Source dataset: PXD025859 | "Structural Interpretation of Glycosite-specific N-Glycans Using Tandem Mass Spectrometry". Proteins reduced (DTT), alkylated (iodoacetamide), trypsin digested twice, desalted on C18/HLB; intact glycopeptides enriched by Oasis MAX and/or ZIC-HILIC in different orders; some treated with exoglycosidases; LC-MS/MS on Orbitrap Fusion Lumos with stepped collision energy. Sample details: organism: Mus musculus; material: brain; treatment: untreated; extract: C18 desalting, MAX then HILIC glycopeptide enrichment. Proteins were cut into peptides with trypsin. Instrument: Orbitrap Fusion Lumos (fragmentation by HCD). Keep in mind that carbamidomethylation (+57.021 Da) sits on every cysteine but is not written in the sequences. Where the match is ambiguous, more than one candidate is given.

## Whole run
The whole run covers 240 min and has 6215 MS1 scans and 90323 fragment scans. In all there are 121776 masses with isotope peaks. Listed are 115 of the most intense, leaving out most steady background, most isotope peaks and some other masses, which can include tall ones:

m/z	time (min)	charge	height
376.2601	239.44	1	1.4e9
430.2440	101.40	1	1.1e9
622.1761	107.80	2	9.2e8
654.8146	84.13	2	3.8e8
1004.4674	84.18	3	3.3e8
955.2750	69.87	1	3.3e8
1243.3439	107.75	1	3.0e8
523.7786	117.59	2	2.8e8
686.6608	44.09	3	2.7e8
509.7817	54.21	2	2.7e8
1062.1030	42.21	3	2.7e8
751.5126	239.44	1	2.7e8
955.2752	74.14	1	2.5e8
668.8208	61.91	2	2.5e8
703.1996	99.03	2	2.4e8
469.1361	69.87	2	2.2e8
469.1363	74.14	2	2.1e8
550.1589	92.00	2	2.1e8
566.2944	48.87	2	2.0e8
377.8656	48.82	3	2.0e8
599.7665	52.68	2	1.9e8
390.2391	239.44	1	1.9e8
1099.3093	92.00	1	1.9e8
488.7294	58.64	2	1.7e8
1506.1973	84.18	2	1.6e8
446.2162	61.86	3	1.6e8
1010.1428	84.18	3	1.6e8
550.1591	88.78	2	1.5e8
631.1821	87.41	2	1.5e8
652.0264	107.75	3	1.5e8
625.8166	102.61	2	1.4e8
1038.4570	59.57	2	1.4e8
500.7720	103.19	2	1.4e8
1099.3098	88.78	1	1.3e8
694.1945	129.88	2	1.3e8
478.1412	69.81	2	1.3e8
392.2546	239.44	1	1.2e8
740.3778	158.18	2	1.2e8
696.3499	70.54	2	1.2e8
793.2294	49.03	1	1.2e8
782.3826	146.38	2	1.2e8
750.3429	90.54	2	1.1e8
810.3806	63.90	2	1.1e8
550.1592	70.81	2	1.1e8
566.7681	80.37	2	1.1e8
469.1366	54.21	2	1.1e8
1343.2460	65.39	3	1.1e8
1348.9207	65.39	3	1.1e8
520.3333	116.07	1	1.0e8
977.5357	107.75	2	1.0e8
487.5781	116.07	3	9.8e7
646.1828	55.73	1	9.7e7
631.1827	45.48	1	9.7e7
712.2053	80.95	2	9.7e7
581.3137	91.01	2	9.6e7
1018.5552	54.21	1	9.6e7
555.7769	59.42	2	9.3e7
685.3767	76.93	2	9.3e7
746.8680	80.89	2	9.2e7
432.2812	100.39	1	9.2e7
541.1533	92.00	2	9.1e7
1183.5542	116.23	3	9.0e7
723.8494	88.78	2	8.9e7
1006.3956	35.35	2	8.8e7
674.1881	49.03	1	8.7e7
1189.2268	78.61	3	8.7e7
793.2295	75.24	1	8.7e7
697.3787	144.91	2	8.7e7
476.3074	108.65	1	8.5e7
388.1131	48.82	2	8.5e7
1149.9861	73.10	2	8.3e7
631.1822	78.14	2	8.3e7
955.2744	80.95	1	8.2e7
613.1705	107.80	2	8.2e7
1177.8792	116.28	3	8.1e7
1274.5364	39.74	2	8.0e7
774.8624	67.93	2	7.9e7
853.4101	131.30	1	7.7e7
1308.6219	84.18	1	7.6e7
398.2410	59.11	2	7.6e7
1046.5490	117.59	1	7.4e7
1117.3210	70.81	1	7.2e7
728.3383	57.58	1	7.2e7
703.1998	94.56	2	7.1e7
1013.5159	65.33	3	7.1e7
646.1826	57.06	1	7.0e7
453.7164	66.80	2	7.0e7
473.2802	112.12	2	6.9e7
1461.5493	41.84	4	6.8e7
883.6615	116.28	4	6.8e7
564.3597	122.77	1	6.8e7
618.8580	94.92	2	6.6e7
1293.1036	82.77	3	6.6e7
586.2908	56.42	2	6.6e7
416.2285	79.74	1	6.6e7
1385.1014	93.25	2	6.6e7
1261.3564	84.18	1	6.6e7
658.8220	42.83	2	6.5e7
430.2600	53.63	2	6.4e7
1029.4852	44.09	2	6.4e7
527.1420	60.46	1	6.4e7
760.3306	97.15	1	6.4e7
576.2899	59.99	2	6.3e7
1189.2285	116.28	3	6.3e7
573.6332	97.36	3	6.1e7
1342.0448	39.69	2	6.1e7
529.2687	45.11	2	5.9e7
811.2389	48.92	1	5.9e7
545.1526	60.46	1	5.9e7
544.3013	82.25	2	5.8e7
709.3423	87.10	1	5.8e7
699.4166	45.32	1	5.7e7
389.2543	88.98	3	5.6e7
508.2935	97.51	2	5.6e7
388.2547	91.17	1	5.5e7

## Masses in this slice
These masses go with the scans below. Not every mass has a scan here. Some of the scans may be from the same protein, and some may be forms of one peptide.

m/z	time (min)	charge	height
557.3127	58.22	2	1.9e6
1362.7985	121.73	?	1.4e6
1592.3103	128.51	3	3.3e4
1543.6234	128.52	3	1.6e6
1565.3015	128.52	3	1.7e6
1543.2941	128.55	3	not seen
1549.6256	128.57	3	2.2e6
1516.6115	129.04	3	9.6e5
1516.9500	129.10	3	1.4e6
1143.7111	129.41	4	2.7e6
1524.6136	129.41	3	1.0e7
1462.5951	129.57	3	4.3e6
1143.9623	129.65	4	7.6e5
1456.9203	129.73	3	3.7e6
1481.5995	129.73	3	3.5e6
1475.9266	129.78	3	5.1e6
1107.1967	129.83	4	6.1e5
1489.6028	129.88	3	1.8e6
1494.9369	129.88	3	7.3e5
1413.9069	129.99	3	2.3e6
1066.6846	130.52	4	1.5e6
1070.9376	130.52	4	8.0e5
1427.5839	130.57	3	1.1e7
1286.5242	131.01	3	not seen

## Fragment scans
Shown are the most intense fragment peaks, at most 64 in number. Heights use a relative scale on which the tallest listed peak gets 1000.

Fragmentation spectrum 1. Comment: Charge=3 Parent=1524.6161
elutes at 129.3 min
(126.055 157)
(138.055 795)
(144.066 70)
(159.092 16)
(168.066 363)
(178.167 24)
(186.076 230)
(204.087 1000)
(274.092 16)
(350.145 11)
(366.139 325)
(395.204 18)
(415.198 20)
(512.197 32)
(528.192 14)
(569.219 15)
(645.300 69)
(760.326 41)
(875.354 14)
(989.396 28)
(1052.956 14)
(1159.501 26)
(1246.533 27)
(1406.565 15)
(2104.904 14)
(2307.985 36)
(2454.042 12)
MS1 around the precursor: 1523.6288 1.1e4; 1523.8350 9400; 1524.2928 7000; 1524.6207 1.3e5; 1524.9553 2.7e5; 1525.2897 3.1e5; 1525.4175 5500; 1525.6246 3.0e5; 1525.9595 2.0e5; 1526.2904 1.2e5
Interpretation: LDWLGNCSGLNDDSYGYR carrying about 2467 Da of N-glycan of unsettled composition 0.90
From: Sodium/potassium-transporting ATPase subunit beta-1 (Atp1b1, P14094)
Peak identities: 204.087 = HexNAc oxonium; 138.055 = HexNAc fragment oxonium; 168.066 = HexNAc-2H2O oxonium; 366.139 = HexHexNAc oxonium; 186.076 = HexNAc-H2O oxonium; 144.066 = HexNAc fragment oxonium; 645.300 = y5; 760.326 = y6; 2307.985 = Y1; 512.197 = HexHexNAcFuc oxonium; 989.396 = y8; 1246.533 = y11; 1159.501 = y10; 415.198 = b3; 395.204 = y3; 159.092 = W immonium; 1406.565 = y12; 528.192 = Hex2HexNAc oxonium; 875.354 = y7; 2104.904 = Y0; 1052.956 = Y0^2+; 2454.042 = Y1+Fuc

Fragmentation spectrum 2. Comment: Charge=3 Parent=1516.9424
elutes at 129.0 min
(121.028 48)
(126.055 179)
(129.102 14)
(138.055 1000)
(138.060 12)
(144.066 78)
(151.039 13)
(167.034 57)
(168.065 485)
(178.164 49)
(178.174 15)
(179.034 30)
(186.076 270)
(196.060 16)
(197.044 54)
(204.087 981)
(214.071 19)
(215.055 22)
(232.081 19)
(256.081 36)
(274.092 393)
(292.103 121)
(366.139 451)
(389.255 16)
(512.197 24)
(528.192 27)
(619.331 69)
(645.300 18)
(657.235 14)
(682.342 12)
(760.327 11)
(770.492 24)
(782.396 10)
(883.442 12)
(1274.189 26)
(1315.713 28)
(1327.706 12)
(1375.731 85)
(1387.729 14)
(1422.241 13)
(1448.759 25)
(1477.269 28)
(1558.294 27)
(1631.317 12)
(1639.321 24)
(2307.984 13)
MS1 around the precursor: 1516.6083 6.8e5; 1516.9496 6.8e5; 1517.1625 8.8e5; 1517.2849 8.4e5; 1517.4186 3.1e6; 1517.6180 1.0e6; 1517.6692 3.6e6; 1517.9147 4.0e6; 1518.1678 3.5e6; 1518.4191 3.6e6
Interpretation: unidentified

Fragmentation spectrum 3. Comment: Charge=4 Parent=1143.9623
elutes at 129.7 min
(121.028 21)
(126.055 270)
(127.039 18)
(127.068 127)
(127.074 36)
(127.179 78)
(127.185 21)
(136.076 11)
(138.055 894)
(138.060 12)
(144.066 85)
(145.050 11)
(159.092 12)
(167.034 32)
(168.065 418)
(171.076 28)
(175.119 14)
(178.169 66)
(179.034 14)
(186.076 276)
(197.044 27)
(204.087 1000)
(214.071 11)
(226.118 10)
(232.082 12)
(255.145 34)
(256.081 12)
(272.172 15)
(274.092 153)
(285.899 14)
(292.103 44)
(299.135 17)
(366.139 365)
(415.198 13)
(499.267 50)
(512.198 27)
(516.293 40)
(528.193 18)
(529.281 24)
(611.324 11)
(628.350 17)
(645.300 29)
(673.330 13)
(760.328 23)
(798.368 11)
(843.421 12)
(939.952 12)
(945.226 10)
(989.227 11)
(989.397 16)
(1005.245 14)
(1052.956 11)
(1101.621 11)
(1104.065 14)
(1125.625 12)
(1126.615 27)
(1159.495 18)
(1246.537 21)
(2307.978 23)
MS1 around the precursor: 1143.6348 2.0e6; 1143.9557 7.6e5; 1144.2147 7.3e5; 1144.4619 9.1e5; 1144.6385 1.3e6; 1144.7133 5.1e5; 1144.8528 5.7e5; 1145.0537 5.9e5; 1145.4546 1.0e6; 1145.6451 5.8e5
Interpretation: LDWLGNCSGLNDDSYGYR, glycosylated (about 2467 Da of glycan, composition uncertain), taking the precursor as the M+1 isotope peak 0.90
From: Sodium/potassium-transporting ATPase subunit beta-1 (Atp1b1, P14094)
Peak identities: 204.087 = HexNAc oxonium; 138.055 = HexNAc fragment oxonium; 168.065 = HexNAc-2H2O oxonium; 366.139 = HexHexNAc oxonium; 186.076 = HexNAc-H2O oxonium; 144.066 = HexNAc fragment oxonium; 645.300 = y5; 512.198 = HexHexNAcFuc oxonium; 2307.978 = Y1; 760.328 = y6; 1246.537 = y11; 1159.495 = y10; 528.193 = Hex2HexNAc oxonium; 989.397 = y8; 175.119 = y1; 415.198 = b3; 159.092 = W immonium; 136.076 = Y immonium; 1052.956 = Y0^2+

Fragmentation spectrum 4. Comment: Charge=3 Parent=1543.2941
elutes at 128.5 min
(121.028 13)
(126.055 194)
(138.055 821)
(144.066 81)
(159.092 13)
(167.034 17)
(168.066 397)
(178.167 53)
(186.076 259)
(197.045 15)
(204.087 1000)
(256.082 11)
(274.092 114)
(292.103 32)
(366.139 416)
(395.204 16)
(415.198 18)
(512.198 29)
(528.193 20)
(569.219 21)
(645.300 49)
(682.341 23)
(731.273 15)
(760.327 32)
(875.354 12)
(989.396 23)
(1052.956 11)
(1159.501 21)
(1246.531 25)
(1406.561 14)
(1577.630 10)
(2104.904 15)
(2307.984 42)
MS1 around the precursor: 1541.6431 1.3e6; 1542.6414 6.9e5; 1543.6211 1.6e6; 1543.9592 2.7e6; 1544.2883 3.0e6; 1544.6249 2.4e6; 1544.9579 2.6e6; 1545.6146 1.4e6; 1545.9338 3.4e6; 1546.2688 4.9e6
Interpretation: LDWLGNCSGLNDDSYGYR plus an N-glycan near 2523 Da; its composition is open 0.90
From: Sodium/potassium-transporting ATPase subunit beta-1 (Atp1b1, P14094)
Peak identities: 204.087 = HexNAc oxonium; 138.055 = HexNAc fragment oxonium; 366.139 = HexHexNAc oxonium; 168.066 = HexNAc-2H2O oxonium; 186.076 = HexNAc-H2O oxonium; 274.092 = NeuAc-H2O oxonium; 144.066 = HexNAc fragment oxonium; 645.300 = y5; 2307.984 = Y1; 292.103 = NeuAc oxonium; 760.327 = y6; 1246.531 = y11; 989.396 = y8; 1159.501 = y10; 528.193 = Hex2HexNAc oxonium; 415.198 = b3; 395.204 = y3; 2104.904 = Y0; 1406.561 = y12; 159.092 = W immonium; 875.354 = y7; 1052.956 = Y0^2+; 1577.630 = y14

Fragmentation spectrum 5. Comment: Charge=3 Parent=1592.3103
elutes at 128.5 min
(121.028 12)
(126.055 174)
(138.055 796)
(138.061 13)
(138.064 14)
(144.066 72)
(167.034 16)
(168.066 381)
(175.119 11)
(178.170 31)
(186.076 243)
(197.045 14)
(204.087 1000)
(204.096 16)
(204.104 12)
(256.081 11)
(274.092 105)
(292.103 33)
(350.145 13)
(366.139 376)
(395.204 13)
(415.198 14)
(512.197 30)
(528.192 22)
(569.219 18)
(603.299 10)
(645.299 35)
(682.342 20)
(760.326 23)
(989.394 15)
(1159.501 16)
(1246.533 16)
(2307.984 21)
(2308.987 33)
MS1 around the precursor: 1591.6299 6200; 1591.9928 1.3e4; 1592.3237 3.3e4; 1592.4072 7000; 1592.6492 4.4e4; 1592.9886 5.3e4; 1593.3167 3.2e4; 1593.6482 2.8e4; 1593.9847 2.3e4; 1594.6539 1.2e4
Interpretation: unknown

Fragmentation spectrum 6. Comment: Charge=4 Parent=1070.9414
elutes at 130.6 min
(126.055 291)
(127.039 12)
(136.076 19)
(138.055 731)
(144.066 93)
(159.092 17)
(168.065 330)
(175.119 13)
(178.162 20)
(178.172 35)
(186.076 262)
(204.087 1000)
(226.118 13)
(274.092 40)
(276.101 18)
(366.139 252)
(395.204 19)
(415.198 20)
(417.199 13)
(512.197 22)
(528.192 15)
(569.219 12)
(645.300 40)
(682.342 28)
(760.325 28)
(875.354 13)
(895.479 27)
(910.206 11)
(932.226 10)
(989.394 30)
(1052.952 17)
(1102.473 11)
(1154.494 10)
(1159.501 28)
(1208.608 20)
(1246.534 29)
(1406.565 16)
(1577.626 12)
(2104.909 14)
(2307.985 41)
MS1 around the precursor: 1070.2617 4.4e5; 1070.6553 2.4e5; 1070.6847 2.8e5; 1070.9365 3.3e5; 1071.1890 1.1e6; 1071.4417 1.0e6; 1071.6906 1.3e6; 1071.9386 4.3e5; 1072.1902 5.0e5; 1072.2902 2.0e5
Interpretation: LDWLGNCSGLNDDSYGYR, glycosylated (about 2175 Da of glycan, composition uncertain), taking the precursor as the M+1 isotope peak 0.90
From: Sodium/potassium-transporting ATPase subunit beta-1 (Atp1b1, P14094)
Peak identities: 204.087 = HexNAc oxonium; 138.055 = HexNAc fragment oxonium; 168.065 = HexNAc-2H2O oxonium; 186.076 = HexNAc-H2O oxonium; 366.139 = HexHexNAc oxonium; 144.066 = HexNAc fragment oxonium; 2307.985 = Y1; 645.300 = y5; 989.394 = y8; 1246.534 = y11; 760.325 = y6; 1159.501 = y10; 512.197 = HexHexNAcFuc oxonium; 415.198 = b3; 395.204 = y3; 136.076 = Y immonium; 1052.952 = Y0^2+; 159.092 = W immonium; 1406.565 = y12; 528.192 = Hex2HexNAc oxonium; 2104.909 = Y0; 875.354 = y7; 175.119 = y1; 1577.626 = y14; 1102.473 = y9; 1154.494 = Y1^2+

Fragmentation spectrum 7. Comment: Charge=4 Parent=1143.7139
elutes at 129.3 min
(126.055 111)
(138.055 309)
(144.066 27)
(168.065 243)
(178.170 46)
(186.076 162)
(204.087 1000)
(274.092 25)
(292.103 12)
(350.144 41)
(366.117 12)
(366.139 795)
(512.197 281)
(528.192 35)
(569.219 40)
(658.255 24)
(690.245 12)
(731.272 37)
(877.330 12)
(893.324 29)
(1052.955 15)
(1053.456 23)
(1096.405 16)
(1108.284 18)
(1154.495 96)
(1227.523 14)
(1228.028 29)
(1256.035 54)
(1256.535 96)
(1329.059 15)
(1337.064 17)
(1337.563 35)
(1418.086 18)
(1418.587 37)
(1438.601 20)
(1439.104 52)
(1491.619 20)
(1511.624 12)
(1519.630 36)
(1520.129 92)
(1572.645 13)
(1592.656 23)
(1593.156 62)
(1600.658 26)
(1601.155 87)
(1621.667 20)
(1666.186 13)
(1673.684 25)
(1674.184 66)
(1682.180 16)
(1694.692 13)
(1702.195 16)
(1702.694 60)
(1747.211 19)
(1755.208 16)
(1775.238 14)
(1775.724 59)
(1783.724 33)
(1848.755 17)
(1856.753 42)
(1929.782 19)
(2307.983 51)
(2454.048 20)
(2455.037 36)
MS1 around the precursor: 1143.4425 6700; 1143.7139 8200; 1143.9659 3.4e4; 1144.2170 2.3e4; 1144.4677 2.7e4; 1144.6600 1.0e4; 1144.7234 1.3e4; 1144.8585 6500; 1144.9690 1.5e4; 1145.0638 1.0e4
Interpretation: not identified

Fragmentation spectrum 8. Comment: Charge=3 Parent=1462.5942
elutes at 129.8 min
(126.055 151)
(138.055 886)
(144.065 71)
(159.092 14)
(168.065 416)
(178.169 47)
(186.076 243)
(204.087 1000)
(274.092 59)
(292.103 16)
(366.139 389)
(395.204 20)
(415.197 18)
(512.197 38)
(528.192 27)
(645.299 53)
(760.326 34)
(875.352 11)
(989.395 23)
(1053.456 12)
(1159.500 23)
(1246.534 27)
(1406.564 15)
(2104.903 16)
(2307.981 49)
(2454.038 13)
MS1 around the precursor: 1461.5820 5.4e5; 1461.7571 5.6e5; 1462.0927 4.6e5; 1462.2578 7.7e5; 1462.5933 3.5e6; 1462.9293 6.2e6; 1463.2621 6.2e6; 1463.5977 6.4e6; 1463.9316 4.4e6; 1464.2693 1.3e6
Interpretation: LDWLGNCSGLNDDSYGYR with an N-glycan of about 2280 Da, composition not settled, taking the precursor as the M+1 isotope peak 0.90
From: Sodium/potassium-transporting ATPase subunit beta-1 (Atp1b1, P14094)
Peak identities: 204.087 = HexNAc oxonium; 138.055 = HexNAc fragment oxonium; 168.065 = HexNAc-2H2O oxonium; 366.139 = HexHexNAc oxonium; 186.076 = HexNAc-H2O oxonium; 144.065 = HexNAc fragment oxonium; 645.299 = y5; 2307.981 = Y1; 512.197 = HexHexNAcFuc oxonium; 760.326 = y6; 1246.534 = y11; 528.192 = Hex2HexNAc oxonium; 989.395 = y8; 1159.500 = y10; 395.204 = y3; 415.197 = b3; 2104.903 = Y0; 1406.564 = y12; 159.092 = W immonium; 2454.038 = Y1+Fuc; 875.352 = y7

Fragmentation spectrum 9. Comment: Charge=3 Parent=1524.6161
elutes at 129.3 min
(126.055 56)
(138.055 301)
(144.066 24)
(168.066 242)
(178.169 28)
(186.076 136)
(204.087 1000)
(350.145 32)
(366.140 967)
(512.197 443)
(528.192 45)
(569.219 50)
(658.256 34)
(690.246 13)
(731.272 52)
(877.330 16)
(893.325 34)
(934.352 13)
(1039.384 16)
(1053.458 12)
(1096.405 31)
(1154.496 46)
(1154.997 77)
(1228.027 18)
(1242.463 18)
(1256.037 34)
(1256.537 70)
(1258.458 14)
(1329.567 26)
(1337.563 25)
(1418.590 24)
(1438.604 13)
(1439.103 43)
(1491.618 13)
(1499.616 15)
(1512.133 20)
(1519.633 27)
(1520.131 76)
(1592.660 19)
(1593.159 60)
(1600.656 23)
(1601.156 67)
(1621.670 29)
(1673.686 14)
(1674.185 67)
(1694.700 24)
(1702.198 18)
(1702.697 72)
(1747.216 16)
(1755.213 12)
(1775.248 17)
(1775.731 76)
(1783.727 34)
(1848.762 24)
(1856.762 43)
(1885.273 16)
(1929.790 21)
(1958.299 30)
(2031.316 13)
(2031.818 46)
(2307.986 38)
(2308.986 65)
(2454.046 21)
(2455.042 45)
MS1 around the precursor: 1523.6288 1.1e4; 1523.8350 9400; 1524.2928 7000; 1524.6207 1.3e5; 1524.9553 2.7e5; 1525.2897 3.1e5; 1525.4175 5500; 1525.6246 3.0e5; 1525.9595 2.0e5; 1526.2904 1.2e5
Interpretation: none found

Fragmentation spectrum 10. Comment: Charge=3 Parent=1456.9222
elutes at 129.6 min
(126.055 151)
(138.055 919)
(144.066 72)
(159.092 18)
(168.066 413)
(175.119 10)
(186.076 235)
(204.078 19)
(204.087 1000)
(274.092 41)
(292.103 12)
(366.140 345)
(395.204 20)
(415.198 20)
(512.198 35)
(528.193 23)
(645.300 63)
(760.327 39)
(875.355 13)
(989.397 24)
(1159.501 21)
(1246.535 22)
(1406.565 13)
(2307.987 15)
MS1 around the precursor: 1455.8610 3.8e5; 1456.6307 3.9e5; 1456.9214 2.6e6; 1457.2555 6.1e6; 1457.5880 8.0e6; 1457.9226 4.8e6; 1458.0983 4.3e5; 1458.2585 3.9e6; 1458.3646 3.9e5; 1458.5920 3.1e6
Interpretation: not identified

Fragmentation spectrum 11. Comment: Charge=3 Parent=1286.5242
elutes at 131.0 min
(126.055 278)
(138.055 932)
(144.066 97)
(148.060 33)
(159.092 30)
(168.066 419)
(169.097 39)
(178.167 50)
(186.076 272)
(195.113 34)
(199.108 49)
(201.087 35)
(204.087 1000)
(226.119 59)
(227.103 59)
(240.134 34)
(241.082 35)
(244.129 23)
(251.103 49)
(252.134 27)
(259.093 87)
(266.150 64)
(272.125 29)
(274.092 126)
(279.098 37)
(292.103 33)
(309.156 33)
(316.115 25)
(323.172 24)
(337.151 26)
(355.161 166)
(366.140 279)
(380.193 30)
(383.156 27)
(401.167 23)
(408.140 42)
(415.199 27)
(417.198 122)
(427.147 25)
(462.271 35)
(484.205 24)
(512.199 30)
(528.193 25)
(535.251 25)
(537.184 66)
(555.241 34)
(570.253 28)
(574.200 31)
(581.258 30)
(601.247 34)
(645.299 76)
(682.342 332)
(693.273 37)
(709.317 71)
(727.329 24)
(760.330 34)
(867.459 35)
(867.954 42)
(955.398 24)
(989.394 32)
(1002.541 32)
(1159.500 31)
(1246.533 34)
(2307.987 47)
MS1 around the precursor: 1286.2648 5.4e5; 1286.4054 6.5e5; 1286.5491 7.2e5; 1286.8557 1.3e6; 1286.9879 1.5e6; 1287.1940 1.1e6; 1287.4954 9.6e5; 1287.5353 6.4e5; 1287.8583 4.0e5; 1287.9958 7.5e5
Interpretation: no peptide assigned

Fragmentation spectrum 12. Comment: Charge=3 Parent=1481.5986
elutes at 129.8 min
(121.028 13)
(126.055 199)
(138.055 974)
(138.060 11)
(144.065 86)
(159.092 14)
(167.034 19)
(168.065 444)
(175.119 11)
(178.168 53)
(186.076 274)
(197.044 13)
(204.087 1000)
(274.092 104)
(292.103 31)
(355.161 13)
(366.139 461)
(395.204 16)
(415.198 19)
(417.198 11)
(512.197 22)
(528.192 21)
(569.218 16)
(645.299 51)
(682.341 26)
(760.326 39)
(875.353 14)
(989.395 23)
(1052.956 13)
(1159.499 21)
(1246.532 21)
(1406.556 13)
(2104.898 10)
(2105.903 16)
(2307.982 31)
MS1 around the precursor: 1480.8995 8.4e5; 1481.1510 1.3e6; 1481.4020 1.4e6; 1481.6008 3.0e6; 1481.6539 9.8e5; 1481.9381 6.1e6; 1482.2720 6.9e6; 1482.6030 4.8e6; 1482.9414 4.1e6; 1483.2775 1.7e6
Interpretation: LDWLGNCSGLNDDSYGYR carrying about 2337 Da of N-glycan of unsettled composition, taking the precursor as the M+1 isotope peak 0.90
From: Sodium/potassium-transporting ATPase subunit beta-1 (Atp1b1, P14094)
Peak identities: 204.087 = HexNAc oxonium; 138.055 = HexNAc fragment oxonium; 366.139 = HexHexNAc oxonium; 168.065 = HexNAc-2H2O oxonium; 186.076 = HexNAc-H2O oxonium; 144.065 = HexNAc fragment oxonium; 645.299 = y5; 760.326 = y6; 2307.982 = Y1; 989.395 = y8; 512.197 = HexHexNAcFuc oxonium; 1246.532 = y11; 1159.499 = y10; 528.192 = Hex2HexNAc oxonium; 415.198 = b3; 2105.903 = Y0 M+1; 395.204 = y3; 159.092 = W immonium; 875.353 = y7; 1052.956 = Y0^2+; 1406.556 = y12; 175.119 = y1; 2104.898 = Y0

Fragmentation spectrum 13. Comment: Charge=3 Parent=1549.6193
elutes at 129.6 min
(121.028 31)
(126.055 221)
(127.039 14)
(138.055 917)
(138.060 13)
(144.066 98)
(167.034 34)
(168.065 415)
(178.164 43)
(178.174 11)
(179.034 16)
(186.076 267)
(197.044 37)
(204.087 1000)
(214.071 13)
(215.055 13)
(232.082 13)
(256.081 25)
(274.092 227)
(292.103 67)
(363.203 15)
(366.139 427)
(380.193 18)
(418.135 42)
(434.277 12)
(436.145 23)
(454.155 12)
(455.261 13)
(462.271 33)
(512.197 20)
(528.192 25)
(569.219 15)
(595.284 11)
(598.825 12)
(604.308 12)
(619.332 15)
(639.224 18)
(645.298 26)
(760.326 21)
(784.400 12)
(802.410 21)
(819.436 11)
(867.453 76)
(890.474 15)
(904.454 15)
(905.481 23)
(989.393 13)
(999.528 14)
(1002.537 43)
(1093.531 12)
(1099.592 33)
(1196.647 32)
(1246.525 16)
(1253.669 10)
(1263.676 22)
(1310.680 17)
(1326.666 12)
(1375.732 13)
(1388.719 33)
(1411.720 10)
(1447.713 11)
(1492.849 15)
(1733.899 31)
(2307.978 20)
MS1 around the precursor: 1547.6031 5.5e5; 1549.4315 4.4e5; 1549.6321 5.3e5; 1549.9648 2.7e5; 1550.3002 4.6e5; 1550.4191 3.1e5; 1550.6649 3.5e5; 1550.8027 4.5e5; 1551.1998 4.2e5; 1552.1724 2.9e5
Interpretation: no confident match

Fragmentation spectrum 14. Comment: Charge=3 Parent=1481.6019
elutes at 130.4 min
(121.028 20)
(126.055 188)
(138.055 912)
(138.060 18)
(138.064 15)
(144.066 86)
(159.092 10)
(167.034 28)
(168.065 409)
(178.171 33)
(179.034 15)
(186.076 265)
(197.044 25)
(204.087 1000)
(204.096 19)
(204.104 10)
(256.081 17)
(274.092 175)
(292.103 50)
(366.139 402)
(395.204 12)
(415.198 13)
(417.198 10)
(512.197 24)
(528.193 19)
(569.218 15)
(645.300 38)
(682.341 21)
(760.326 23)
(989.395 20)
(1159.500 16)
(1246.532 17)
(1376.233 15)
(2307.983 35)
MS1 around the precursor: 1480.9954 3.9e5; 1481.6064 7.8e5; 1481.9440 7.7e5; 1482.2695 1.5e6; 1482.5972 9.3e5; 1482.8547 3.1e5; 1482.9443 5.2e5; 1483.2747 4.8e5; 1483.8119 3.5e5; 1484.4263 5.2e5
Interpretation: not identified

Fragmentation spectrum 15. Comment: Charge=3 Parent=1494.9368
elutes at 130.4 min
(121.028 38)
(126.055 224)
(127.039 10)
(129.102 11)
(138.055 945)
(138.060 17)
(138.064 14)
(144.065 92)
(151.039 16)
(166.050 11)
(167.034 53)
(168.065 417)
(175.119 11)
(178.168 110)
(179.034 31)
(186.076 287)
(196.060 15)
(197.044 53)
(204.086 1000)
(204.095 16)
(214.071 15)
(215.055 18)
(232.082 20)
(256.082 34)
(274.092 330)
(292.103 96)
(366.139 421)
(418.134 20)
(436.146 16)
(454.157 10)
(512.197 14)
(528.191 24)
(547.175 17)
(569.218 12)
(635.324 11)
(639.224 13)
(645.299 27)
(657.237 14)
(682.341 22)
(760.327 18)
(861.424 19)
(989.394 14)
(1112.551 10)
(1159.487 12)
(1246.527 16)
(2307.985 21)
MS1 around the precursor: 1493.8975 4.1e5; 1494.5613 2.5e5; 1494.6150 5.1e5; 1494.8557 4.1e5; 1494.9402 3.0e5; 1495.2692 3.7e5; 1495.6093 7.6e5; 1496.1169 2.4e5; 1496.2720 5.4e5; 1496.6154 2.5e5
Interpretation: none found

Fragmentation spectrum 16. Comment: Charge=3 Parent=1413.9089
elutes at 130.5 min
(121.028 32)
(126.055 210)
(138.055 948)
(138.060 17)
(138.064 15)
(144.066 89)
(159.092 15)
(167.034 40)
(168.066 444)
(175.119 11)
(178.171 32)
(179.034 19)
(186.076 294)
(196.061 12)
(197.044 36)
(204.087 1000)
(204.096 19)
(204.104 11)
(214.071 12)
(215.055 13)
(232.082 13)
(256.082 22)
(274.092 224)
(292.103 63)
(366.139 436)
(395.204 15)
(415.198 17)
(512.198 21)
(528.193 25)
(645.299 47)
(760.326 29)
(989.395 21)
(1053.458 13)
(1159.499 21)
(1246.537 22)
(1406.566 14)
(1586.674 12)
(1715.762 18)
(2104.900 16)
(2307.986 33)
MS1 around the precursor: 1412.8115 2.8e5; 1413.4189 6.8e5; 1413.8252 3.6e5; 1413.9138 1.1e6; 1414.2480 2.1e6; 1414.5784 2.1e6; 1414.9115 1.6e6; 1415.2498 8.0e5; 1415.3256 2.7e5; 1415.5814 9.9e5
Interpretation: LDWLGNCSGLNDDSYGYR plus an N-glycan near 2134 Da; its composition is open, taking the precursor as the M+1 isotope peak 0.90
From: Sodium/potassium-transporting ATPase subunit beta-1 (Atp1b1, P14094)
Peak identities: 204.087 = HexNAc oxonium; 138.055 = HexNAc fragment oxonium; 168.066 = HexNAc-2H2O oxonium; 366.139 = HexHexNAc oxonium; 186.076 = HexNAc-H2O oxonium; 144.066 = HexNAc fragment oxonium; 645.299 = y5; 2307.986 = Y1; 760.326 = y6; 528.193 = Hex2HexNAc oxonium; 1246.537 = y11; 512.198 = HexHexNAcFuc oxonium; 989.395 = y8; 1159.499 = y10; 415.198 = b3; 2104.900 = Y0; 395.204 = y3; 159.092 = W immonium; 1406.566 = y12; 175.119 = y1

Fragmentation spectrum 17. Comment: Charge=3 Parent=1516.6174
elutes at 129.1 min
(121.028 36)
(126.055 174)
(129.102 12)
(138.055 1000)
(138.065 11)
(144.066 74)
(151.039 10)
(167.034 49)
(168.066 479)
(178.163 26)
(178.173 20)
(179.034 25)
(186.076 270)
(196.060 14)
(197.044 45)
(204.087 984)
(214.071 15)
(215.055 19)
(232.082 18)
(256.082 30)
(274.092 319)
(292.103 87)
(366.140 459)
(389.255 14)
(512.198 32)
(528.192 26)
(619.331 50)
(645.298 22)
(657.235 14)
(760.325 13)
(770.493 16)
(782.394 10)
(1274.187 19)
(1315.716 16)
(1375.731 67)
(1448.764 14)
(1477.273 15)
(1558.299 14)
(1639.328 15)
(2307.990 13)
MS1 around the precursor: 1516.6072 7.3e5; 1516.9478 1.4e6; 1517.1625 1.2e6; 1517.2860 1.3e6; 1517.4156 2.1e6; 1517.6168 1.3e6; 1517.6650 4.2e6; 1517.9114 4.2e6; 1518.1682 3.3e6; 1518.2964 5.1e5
Interpretation: unidentified

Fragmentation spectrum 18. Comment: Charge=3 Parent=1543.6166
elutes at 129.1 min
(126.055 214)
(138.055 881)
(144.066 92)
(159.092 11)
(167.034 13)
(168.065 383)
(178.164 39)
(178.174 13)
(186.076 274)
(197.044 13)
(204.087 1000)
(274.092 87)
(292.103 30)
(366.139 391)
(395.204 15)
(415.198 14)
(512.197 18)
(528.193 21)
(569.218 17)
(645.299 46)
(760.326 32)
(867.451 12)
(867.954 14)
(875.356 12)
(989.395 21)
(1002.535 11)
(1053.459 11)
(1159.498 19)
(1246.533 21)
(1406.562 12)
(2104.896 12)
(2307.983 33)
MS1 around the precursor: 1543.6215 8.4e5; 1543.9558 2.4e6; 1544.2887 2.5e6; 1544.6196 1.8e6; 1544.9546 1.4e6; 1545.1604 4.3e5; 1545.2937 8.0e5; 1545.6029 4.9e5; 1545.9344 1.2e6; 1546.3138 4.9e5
Interpretation: LDWLGNCSGLNDDSYGYR plus an N-glycan near 2524 Da; its composition is open 0.90
From: Sodium/potassium-transporting ATPase subunit beta-1 (Atp1b1, P14094)
Peak identities: 204.087 = HexNAc oxonium; 138.055 = HexNAc fragment oxonium; 366.139 = HexHexNAc oxonium; 168.065 = HexNAc-2H2O oxonium; 186.076 = HexNAc-H2O oxonium; 144.066 = HexNAc fragment oxonium; 645.299 = y5; 2307.983 = Y1; 760.326 = y6; 1246.533 = y11; 528.193 = Hex2HexNAc oxonium; 989.395 = y8; 1159.498 = y10; 512.197 = HexHexNAcFuc oxonium; 395.204 = y3; 415.198 = b3; 2104.896 = Y0; 1406.562 = y12; 875.356 = y7; 159.092 = W immonium

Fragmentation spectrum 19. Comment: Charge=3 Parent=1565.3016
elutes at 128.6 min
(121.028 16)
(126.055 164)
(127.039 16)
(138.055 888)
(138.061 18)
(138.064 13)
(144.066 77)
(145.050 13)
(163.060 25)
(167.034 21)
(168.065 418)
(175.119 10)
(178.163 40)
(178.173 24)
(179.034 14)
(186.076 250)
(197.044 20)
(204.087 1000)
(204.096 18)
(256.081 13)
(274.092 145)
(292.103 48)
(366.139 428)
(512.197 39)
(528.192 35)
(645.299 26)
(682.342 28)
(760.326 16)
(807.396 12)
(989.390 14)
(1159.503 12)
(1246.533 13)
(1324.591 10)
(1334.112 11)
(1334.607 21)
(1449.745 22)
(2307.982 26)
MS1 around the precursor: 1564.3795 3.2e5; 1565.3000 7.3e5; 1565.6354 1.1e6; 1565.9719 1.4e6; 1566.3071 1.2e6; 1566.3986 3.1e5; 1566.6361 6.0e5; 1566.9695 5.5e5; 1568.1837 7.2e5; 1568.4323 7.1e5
Interpretation: unassigned

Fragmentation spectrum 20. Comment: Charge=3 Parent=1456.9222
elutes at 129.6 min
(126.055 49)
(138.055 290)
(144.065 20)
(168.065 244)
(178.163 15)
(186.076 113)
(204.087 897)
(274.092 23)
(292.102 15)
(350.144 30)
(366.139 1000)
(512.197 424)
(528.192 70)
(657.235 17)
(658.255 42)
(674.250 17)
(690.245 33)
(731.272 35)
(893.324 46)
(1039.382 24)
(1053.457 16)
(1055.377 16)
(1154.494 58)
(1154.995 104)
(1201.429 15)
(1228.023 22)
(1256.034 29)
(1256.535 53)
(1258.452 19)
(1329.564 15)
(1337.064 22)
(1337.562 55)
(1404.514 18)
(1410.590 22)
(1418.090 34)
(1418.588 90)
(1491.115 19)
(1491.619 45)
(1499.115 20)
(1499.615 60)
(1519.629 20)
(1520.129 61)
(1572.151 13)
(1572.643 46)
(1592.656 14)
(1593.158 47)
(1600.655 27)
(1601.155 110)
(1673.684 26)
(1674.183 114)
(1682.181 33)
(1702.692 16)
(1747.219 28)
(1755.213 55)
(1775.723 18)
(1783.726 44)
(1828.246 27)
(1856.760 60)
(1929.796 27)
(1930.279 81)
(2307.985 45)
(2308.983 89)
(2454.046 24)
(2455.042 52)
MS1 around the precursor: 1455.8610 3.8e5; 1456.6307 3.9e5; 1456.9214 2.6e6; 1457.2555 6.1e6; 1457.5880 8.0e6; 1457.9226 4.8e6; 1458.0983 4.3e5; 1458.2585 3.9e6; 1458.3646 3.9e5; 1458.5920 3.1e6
Interpretation: no reliable match

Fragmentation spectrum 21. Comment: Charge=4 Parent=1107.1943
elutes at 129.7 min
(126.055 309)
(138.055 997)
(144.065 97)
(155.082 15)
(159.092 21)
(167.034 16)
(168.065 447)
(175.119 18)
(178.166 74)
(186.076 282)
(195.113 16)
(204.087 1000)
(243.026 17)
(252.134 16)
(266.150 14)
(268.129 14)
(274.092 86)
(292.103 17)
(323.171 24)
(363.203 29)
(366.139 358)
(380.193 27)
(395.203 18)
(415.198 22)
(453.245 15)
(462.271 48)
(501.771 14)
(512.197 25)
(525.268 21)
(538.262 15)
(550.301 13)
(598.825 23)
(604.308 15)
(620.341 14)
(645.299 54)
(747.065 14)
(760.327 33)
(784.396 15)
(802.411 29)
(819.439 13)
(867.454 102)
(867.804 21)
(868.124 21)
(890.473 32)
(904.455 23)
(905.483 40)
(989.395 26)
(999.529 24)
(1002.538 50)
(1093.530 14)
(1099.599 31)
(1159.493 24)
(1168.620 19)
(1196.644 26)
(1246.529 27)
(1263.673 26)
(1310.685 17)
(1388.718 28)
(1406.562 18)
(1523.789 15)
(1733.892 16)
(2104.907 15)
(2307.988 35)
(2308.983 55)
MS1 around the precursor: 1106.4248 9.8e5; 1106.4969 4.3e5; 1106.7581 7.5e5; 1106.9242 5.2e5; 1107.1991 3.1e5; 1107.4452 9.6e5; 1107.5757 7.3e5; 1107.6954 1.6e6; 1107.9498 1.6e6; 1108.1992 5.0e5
Interpretation: LDWLGNCSGLNDDSYGYR plus an N-glycan near 2321 Da; its composition is open 0.90
From: Sodium/potassium-transporting ATPase subunit beta-1 (Atp1b1, P14094)
Peak identities: 204.087 = HexNAc oxonium; 138.055 = HexNAc fragment oxonium; 168.065 = HexNAc-2H2O oxonium; 366.139 = HexHexNAc oxonium; 186.076 = HexNAc-H2O oxonium; 144.065 = HexNAc fragment oxonium; 2308.983 = Y1 M+1; 645.299 = y5; 2307.988 = Y1; 760.327 = y6; 1246.529 = y11; 989.395 = y8; 512.197 = HexHexNAcFuc oxonium; 1159.493 = y10; 415.198 = b3; 159.092 = W immonium; 1406.562 = y12; 395.203 = y3; 175.119 = y1; 2104.907 = Y0

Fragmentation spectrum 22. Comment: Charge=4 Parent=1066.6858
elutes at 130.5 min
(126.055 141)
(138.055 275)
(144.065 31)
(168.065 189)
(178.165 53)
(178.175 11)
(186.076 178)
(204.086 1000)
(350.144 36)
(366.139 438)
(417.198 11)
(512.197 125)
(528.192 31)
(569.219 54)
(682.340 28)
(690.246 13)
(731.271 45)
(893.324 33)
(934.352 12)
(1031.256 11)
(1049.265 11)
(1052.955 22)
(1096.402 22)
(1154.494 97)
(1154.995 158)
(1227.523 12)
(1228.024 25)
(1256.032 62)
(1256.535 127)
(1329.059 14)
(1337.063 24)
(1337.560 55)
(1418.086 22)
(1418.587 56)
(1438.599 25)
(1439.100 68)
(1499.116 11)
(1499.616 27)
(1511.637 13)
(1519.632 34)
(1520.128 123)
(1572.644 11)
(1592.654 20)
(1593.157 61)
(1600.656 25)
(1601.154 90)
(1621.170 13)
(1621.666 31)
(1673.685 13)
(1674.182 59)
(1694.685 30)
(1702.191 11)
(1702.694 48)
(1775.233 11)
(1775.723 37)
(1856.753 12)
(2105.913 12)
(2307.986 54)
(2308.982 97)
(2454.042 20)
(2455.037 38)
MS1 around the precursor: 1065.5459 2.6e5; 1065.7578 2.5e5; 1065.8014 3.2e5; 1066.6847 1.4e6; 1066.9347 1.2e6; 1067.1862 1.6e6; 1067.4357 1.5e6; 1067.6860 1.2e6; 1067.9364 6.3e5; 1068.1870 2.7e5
Interpretation: no reliable match

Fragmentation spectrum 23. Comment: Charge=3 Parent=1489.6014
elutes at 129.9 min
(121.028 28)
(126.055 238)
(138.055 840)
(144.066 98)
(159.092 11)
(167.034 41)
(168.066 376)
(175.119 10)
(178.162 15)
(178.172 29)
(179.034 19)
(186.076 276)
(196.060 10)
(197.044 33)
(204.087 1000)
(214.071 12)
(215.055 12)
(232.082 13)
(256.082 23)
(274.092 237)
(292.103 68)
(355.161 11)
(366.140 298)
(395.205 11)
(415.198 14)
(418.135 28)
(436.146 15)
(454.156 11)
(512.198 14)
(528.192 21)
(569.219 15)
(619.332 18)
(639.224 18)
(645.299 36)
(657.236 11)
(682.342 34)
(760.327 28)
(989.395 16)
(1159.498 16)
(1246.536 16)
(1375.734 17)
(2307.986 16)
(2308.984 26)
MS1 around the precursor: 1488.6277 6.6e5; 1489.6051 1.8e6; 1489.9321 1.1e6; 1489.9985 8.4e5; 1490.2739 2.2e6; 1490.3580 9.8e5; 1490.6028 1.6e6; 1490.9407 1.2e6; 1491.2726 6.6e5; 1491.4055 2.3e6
Interpretation: no confident match

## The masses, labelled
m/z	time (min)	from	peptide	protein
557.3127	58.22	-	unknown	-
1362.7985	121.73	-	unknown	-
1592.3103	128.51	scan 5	unknown	-
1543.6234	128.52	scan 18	LDWLGNCSGLNDDSYGYR, glycosylated (about 2524 Da of glycan, composition uncertain)	Atp1b1
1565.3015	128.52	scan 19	unknown	-
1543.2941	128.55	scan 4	LDWLGNCSGLNDDSYGYR with an N-glycan of about 2523 Da, composition not settled	Atp1b1
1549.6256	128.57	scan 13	unknown	-
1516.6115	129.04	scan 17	unknown	-
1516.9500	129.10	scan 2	unknown	-
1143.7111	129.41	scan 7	unknown	-
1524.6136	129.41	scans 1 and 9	LDWLGNCSGLNDDSYGYR, glycosylated (about 2467 Da of glycan, composition uncertain)	Atp1b1
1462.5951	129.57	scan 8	LDWLGNCSGLNDDSYGYR plus an N-glycan near 2280 Da; its composition is open, taking the precursor as the M+1 isotope peak	Atp1b1
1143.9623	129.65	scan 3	LDWLGNCSGLNDDSYGYR carrying about 2467 Da of N-glycan of unsettled composition, taking the precursor as the M+1 isotope peak	Atp1b1
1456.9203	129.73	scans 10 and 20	unknown	-
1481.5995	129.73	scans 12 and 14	LDWLGNCSGLNDDSYGYR plus an N-glycan near 2337 Da; its composition is open, taking the precursor as the M+1 isotope peak	Atp1b1
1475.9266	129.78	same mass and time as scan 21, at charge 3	LDWLGNCSGLNDDSYGYR plus an N-glycan near 2321 Da; its composition is open	Atp1b1
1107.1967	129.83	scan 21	LDWLGNCSGLNDDSYGYR plus an N-glycan near 2321 Da; its composition is open	Atp1b1
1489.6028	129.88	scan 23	unknown	-
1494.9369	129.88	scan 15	unknown	-
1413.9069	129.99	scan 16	LDWLGNCSGLNDDSYGYR, glycosylated (about 2134 Da of glycan, composition uncertain), taking the precursor as the M+1 isotope peak	Atp1b1
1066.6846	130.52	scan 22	unknown	-
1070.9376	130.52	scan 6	LDWLGNCSGLNDDSYGYR plus an N-glycan near 2175 Da; its composition is open, taking the precursor as the M+1 isotope peak	Atp1b1
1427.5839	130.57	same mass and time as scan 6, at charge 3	LDWLGNCSGLNDDSYGYR, glycosylated (about 2175 Da of glycan, composition uncertain), taking the precursor as the M+1 isotope peak	Atp1b1
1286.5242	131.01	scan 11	unknown	-